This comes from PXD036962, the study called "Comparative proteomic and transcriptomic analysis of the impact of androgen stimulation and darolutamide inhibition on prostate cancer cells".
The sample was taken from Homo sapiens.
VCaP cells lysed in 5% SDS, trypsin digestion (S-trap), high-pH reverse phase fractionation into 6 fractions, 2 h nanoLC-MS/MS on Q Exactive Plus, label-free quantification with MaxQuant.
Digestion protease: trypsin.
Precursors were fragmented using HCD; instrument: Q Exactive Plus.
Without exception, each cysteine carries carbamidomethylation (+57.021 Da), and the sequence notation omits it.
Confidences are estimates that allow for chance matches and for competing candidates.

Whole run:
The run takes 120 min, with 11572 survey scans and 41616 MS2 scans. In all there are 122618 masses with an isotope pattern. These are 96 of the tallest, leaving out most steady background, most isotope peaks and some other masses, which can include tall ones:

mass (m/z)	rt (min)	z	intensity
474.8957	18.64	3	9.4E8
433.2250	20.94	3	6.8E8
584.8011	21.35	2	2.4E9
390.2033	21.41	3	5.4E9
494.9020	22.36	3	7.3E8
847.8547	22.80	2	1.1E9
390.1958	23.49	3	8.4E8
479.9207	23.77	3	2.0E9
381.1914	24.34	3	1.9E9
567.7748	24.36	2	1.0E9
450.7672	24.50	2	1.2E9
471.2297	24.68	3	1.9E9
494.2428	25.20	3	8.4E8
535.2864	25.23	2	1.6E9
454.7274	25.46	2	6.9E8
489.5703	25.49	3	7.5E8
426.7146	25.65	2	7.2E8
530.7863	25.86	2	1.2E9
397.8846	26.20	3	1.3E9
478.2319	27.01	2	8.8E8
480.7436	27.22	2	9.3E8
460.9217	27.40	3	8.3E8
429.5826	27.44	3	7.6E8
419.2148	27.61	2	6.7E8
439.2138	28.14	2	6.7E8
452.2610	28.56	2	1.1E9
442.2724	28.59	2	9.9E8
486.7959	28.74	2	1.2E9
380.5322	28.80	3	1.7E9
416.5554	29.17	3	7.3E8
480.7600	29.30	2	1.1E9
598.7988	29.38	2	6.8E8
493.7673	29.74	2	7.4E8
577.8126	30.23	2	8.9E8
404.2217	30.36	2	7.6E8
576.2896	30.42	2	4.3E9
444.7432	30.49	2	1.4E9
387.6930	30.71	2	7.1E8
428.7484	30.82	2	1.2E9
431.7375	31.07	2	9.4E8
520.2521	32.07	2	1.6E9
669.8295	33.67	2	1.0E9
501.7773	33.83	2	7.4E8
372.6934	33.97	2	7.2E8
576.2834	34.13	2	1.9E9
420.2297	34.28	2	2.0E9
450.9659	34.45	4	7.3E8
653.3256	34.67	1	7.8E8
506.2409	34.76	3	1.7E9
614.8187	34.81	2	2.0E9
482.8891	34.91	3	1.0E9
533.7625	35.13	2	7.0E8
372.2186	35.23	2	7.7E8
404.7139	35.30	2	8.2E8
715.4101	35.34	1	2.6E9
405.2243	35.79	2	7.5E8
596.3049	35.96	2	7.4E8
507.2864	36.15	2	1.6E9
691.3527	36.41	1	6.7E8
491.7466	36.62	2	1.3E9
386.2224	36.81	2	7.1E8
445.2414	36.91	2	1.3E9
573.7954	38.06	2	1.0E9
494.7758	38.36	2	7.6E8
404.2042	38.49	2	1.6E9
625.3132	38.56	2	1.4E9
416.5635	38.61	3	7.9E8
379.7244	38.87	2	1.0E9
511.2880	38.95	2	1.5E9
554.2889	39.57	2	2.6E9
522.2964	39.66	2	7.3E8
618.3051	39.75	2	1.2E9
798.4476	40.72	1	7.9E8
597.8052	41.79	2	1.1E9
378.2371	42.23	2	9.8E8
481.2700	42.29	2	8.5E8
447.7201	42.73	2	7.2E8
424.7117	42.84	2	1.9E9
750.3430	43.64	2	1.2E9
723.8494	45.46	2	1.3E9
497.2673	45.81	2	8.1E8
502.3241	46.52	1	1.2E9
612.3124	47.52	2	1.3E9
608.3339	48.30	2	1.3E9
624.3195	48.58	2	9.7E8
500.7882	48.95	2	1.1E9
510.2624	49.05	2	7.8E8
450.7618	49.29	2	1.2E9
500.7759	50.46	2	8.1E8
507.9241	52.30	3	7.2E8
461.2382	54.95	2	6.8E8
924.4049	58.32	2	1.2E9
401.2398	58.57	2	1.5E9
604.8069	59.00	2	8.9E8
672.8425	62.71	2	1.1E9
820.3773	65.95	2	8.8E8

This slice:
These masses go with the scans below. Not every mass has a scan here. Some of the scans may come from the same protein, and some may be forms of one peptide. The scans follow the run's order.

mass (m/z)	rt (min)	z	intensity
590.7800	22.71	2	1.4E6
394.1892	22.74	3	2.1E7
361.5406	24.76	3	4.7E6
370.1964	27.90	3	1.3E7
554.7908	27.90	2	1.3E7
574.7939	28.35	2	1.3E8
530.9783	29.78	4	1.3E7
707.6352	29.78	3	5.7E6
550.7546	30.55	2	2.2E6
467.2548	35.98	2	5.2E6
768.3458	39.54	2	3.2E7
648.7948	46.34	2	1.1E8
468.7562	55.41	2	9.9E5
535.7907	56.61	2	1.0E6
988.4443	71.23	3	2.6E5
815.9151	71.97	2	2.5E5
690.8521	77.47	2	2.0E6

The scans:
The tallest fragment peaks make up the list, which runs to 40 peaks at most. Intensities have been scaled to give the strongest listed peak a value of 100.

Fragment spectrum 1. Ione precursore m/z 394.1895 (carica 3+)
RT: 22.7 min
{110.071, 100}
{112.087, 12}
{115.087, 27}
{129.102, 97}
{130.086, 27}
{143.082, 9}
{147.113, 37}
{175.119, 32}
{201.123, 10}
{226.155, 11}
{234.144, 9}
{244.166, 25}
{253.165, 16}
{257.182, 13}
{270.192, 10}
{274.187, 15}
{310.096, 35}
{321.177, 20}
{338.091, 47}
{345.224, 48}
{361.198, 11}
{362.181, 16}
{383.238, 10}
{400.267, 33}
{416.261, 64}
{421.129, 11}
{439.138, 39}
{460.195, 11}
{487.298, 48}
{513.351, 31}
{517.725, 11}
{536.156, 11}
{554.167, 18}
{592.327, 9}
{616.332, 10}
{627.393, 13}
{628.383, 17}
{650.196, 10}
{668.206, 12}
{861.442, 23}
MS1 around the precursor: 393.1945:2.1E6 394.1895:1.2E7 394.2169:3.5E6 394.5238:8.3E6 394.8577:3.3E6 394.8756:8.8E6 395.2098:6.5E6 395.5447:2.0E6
What it could be:
1) DS[Phospho]RDNPLRK, fairly high, 90%
From: Homeobox protein cut-like 1 (CUX1, P39880)
Explained peaks: y1 147.11, y4 513.35, y4++ 257.18, y5 627.39, b3 439.14, b4 554.17, b5 668.21, b8++ 517.73, y1-H2O 129.10, y1-NH3 130.09, b3-H2O 421.13, b4-H2O 536.16, b5-H2O 650.20, immonium R-NH3 112.09

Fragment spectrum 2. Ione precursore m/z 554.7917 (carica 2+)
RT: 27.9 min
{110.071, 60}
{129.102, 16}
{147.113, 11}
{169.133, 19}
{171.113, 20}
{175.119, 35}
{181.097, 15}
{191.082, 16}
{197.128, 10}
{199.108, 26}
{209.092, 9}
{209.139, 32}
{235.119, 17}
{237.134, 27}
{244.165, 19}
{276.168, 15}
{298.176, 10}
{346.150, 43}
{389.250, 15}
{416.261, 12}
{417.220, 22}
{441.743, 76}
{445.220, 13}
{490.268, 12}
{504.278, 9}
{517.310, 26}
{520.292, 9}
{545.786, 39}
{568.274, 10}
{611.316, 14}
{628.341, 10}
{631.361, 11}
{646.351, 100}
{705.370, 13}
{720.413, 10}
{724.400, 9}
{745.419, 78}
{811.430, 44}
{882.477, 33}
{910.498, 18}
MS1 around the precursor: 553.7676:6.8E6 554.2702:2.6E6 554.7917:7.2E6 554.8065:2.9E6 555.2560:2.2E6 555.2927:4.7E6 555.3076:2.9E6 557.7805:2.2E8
What it could be:
1) EPHVEQITR, high, 99%
From: Peroxynitrite isomerase THAP4 (THAP4, Q8WY91)
Explained peaks: y1 175.12, y2 276.17, y3 389.25, y4 517.31, y5 646.35, y6 745.42, y7 882.48, y7++ 441.74, y8++ 490.27, y5-H2O 628.34, b2-H2O 209.09, b3-H2O 346.15, b4-H2O 445.22, a2 199.11, parent-H2O++ 545.79, int HV-CO 209.14, int PH 235.12, int HV 237.13, immonium H 110.07
Likely interfering peptide: TPVSITEHPK, 2+, precursor 554.80. Ions: y1 147.11, y2 244.17, b3 298.18, y5 611.32, y6 724.40, y7 811.43, y8 910.50

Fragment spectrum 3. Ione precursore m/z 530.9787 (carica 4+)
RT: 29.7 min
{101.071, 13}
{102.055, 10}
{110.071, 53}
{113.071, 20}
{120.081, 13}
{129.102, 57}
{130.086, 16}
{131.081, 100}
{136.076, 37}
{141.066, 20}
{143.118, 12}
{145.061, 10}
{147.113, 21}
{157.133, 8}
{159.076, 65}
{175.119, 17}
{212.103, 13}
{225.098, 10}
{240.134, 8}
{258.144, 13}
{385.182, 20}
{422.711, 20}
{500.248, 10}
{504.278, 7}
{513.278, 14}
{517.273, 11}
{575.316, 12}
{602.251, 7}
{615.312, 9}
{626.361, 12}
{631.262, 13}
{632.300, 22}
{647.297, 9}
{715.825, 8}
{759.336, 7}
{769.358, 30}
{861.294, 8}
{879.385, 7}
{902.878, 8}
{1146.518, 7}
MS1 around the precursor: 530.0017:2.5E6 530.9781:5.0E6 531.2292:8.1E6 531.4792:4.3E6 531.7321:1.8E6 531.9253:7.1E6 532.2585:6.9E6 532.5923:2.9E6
What it could be:
1) ASASGDDSHFDYVHDQNQK, high, 99%
From: Isoform 2 of Band 4.1-like protein 4B (EPB41L4B, Q9H329-2)
Explained peaks: y1 147.11, y4 517.27, y5 632.30, y6 769.36, y6++ 385.18, y9 1146.52, y10++ 647.30, y11++ 715.83, y12++ 759.34, y15++ 902.88, y15+++ 602.25, y16+++ 631.26, b2 159.08, y1-H2O 129.10, y1-NH3 130.09, y2-NH3 258.14, y4-NH3 500.25, b2-H2O 141.07, b3-H2O 212.10, a2 131.08, int SG 145.06, int SH 225.10, immonium Q 101.07, immonium H 110.07, immonium F 120.08, immonium Y 136.08

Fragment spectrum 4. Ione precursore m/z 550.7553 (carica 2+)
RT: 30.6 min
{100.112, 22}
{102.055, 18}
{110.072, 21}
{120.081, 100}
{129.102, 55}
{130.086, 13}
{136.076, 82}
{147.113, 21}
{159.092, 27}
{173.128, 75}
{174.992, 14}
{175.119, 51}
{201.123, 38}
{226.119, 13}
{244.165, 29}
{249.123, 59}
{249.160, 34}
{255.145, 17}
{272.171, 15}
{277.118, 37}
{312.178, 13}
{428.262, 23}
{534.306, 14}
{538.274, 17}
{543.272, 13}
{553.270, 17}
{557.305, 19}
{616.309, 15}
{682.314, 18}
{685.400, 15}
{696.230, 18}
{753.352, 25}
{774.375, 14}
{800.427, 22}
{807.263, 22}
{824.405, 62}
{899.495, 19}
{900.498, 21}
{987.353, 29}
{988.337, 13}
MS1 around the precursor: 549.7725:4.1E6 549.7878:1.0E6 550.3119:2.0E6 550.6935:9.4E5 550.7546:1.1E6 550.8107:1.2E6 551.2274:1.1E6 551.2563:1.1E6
What it could be:
1) FEAAEQSYR, high, 99%
From: Protein O-mannosyl-transferase TMTC4 (TMTC4, Q5T4D3)
Explained peaks: y1 175.12, y4 553.27, y5 682.31, y6 753.35, b2 277.12, a2 249.12, immonium E 102.06, immonium F 120.08, immonium Y 136.08
Likely interfering peptide: SIVDKEGVPR, 2+, precursor 550.31. Ions: b2 201.12, y2 272.17, y4 428.26, y5 557.31, y6 685.40, y7 800.43, y8 899.50

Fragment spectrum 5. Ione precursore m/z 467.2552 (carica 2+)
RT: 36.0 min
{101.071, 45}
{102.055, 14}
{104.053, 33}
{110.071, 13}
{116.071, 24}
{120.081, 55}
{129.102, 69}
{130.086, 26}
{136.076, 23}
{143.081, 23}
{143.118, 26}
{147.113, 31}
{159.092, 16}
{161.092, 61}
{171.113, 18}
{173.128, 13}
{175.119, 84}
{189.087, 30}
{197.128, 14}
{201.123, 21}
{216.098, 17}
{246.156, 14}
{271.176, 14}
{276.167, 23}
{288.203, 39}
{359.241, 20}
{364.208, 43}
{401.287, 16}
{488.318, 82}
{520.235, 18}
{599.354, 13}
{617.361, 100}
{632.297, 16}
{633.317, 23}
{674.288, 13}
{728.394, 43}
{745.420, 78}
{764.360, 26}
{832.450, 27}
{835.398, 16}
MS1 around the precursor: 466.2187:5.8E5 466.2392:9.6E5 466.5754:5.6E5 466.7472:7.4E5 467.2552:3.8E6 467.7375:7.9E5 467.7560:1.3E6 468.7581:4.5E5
What it could be:
1) TSQESLLR, high, 99%
From: Transmembrane protein 268 (TMEM268, Q5VZI3)
Explained peaks: y1 175.12, y2 288.20, y3 401.29, y4 488.32, y5 617.36, y6 745.42, y7 832.45, b2 189.09, y2-NH3 271.18, y5-H2O 599.35, y6-NH3 728.39, y6-H2O++ 364.21, a2 161.09, int SL-CO 173.13, int SL 201.12, int SQ 216.10, immonium Q 101.07, immonium E 102.06
Likely interfering peptide: VAMIDETR, 2+, precursor 467.74. Ions: b2 171.11, y2 276.17, y4 520.24, y5 633.32, y6 764.36, y7 835.40

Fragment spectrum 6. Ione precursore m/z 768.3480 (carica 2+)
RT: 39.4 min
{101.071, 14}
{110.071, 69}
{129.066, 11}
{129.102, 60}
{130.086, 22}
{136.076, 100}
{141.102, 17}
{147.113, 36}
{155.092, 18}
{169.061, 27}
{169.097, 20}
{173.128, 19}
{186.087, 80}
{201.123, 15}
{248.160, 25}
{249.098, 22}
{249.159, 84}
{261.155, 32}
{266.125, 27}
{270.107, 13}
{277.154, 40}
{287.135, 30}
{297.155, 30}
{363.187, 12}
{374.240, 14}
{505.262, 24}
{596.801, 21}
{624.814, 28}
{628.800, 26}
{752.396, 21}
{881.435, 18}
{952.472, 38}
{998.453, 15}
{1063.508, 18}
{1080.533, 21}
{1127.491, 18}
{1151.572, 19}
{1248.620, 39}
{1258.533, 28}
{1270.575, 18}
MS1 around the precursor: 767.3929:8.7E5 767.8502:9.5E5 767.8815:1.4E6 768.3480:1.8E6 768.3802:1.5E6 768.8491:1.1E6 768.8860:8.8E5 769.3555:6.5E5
What it could be:
1) HQGDLSSGYLDDTK, fairly high, 90%
From: TRAF-type zinc finger domain-containing protein 1 (TRAFD1, O14545)
Explained peaks: y1 147.11, y2 248.16, y3 363.19, y12 1270.58, b2 266.13, y1-H2O 129.10, y1-NH3 130.09, b2-NH3 249.10, immonium Q 101.07, immonium H 110.07, immonium Y 136.08

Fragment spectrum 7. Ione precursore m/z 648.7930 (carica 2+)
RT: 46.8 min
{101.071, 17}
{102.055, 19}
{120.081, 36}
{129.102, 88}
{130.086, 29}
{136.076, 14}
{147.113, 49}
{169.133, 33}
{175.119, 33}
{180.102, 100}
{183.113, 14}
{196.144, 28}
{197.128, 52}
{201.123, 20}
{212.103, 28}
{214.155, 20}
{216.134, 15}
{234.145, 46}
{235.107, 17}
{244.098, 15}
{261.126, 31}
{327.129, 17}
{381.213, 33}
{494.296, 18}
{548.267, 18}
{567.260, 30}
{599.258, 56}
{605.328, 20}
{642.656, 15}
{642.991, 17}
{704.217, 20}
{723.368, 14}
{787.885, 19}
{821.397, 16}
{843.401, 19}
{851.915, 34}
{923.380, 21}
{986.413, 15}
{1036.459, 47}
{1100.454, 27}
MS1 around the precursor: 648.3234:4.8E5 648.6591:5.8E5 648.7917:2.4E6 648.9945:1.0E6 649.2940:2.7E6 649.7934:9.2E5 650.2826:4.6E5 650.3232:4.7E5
What it could be:
1) VPNDDM[Oxidation]DIFSK, high, 99%
From: Uncharacterized protein FLJ45252 (Q6ZSR9)
Explained peaks: y1 147.11, y2 234.15, y3 381.21, y4 494.30, y8 986.41, y9 1100.45, y10++ 599.26, b2 197.13, y1-H2O 129.10, y1-NH3 130.09, y2-H2O 216.13, y9-CH4SO 1036.46, y10-CH4SO++ 567.26, a2 169.13, int PND 327.13, int PNDDM[Oxidation]D 704.22, immonium F 120.08

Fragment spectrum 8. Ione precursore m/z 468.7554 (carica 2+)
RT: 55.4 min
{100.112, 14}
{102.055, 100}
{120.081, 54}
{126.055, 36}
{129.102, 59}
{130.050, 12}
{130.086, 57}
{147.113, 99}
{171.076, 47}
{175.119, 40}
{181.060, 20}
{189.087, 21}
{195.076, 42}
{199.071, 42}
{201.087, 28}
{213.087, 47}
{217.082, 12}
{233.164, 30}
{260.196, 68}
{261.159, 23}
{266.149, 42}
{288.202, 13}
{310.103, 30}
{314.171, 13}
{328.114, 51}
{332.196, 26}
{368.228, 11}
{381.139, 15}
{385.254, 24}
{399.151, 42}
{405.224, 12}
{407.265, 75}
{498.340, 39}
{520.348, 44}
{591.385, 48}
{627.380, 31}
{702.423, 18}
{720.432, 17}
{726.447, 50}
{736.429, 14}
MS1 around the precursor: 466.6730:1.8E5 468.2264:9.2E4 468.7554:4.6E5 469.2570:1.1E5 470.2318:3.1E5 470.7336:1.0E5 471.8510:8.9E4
What it could be:
1) ESEALFLK, high, 99%
From: Protein O-mannosyl-transferase TMTC4 (TMTC4, Q5T4D3)
Explained peaks: y1 147.11, y2 260.20, y3 407.27, y4 520.35, y5 591.39, y6 720.43, b2 217.08, y1-H2O 129.10, y1-NH3 130.09, y6-H2O 702.42, b2-H2O 199.07, b3-H2O 328.11, b4-H2O 399.15, a1 102.06, a2 189.09, int EA 201.09, int LF-CO 233.16, int LF 261.16, int EAL 314.17, int ALF 332.20, immonium F 120.08

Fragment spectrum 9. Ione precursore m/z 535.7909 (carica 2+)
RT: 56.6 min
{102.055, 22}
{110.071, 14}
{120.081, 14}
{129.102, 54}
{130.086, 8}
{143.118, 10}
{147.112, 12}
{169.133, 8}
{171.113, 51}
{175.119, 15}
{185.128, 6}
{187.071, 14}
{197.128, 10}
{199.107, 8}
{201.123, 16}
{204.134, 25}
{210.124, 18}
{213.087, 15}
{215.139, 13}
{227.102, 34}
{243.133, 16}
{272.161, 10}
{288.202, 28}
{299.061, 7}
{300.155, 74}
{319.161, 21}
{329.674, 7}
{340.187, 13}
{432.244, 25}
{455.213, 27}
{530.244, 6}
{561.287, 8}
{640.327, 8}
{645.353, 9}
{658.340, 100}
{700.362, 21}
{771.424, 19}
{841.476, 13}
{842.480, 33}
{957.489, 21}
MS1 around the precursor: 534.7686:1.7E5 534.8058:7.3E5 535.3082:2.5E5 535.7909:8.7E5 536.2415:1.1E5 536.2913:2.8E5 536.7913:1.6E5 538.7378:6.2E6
What it could be:
1) LGELPEIN[Deamidated]GK, high, 99%
From: Alpha-globin transcription factor CP2 (TFCP2, Q12800)
Explained peaks: y1 147.11, y2 204.13, y3 319.16, y4 432.24, y5 561.29, y6 658.34, y6++ 329.67, y7 771.42, y9 957.49, b2 171.11, b3 300.16, y1-H2O 129.10, y1-NH3 130.09, y6-H2O 640.33, a2 143.12, a3 272.16, int GE 187.07, int PE-CO 199.11, int EL-CO 215.14, int PE 227.10, int EL 243.13, int ELP 340.19, int PEIN[Deamidated] 455.21, immonium E 102.06

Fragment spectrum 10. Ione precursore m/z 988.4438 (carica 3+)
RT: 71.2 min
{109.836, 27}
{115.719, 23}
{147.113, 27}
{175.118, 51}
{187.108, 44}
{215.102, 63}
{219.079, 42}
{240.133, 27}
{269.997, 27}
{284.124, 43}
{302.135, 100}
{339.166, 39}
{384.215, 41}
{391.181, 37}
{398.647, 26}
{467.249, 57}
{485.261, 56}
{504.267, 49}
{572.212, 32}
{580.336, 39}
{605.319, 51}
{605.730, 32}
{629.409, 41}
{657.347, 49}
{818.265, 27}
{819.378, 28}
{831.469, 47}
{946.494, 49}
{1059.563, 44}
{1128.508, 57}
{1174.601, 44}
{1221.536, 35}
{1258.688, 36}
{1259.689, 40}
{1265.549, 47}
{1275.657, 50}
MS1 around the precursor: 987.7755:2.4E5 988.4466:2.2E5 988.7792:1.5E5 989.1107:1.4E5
What it could be:
1) VDSMSSVEEDDYDTLTDIDSDKNVIR via the M+2 peak, fairly high, 90%
From: SID1 transmembrane family member 2 (SIDT2, Q8NBJ9)
Explained peaks: y1 175.12, y5 629.41, y7 831.47, y8 946.49, y10 1174.60, y11 1275.66, y19++ 1128.51, b2 215.10, b3 302.14, b3-H2O 284.12, a2 187.11, int SM 219.08

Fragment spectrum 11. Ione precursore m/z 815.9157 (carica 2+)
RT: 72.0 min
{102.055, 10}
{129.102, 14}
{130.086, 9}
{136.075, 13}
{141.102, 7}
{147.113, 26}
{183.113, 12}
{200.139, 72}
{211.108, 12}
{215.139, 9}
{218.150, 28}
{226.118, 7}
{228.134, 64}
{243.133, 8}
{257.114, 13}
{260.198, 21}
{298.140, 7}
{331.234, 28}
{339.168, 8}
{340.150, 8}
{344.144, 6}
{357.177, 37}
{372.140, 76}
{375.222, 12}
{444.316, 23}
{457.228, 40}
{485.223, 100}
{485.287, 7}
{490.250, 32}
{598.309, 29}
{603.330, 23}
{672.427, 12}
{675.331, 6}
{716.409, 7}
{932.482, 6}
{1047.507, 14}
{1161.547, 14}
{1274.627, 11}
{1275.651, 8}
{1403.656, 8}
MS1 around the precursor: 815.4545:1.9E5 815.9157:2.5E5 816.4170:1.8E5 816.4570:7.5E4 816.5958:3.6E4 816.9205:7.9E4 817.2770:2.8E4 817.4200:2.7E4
What it could be:
1) NLELNDDTILN[Deamidated]DIK, high, 99%
From: Tetratricopeptide repeat protein 27 (TTC27, Q6P3X3)
Explained peaks: y1 147.11, y2 260.20, y3 375.22, y4 490.25, y5 603.33, y6 716.41, y8 932.48, y9 1047.51, y10 1161.55, y11 1274.63, y12 1403.66, b2 228.13, b3 357.18, y1-H2O 129.10, y1-NH3 130.09, b2-NH3 211.11, b3-H2O 339.17, b3-NH3 340.15, a2 200.14, int TI 215.14, int LE 243.13, int LN[Deamidated]D 344.14, int ILN[Deamidated]D 457.23, immonium E 102.06

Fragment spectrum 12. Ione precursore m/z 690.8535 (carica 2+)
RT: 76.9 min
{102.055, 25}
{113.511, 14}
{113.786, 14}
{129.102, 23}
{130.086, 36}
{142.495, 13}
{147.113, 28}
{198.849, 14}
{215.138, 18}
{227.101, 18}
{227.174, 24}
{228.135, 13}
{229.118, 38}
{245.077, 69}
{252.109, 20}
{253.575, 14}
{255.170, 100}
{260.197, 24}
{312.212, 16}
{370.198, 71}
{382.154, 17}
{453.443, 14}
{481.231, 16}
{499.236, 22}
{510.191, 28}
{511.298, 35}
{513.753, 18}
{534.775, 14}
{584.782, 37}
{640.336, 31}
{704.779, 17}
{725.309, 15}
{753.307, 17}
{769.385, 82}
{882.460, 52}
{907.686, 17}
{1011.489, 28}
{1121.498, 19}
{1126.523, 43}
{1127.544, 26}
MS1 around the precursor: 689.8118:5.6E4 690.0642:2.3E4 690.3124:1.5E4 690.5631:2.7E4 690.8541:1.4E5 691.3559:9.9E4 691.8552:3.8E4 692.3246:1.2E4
What it could be:
1) [Formyl]-ILDEIEEHNIK, medium, 80%
From: Septin-2 (SEPTIN2, Q15019), if the peptide is right
Explained peaks: y1 147.11, y2 260.20, y4 511.30, y5 640.34, y6 769.39, y7 882.46, y9 1126.52, b2 255.17, b3 370.20, b4 499.24, b9 1121.50, y1-H2O 129.10, y1-NH3 130.09, b4-H2O 481.23, a2 227.17, int NI 228.14, int LD 229.12, int DE 245.08, int HN 252.11, int EEHN 510.19, immonium E 102.06

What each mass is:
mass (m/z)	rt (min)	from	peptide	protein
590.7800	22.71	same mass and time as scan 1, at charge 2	DS[Phospho]RDNPLRK	CUX1
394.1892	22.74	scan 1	DS[Phospho]RDNPLRK	CUX1
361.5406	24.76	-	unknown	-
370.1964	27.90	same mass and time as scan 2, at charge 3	EPHVEQITR	THAP4
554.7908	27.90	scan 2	EPHVEQITR	THAP4
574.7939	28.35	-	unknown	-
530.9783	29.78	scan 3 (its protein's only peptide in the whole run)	ASASGDDSHFDYVHDQNQK	EPB41L4B (rests on one peptide)
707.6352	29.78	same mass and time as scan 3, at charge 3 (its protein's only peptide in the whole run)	ASASGDDSHFDYVHDQNQK	EPB41L4B (rests on one peptide)
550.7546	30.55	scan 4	FEAAEQSYR	TMTC4
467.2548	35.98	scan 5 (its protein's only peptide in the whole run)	TSQESLLR	TMEM268 (rests on one peptide)
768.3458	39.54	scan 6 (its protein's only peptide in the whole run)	HQGDLSSGYLDDTK	TRAFD1 (rests on one peptide)
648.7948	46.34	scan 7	VPNDDM[Oxidation]DIFSK	Uncharacterized protein FLJ45252 (Q6ZSR9)
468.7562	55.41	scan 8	ESEALFLK	TMTC4
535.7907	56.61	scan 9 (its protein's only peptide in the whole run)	LGELPEIN[Deamidated]GK	TFCP2 (rests on one peptide)
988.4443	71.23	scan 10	VDSMSSVEEDDYDTLTDIDSDKNVIR via the M+2 peak	SIDT2
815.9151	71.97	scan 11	NLELNDDTILN[Deamidated]DIK	TTC27
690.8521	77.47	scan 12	[Formyl]-ILDEIEEHNIK (uncertain)	SEPTIN2, if the peptide is right

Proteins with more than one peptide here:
- Scans 4 and 8: 2 peptides of Protein O-mannosyl-transferase TMTC4 (TMTC4, Q5T4D3). These scans cover residues 566-574 and 670-677 of its 741 residues.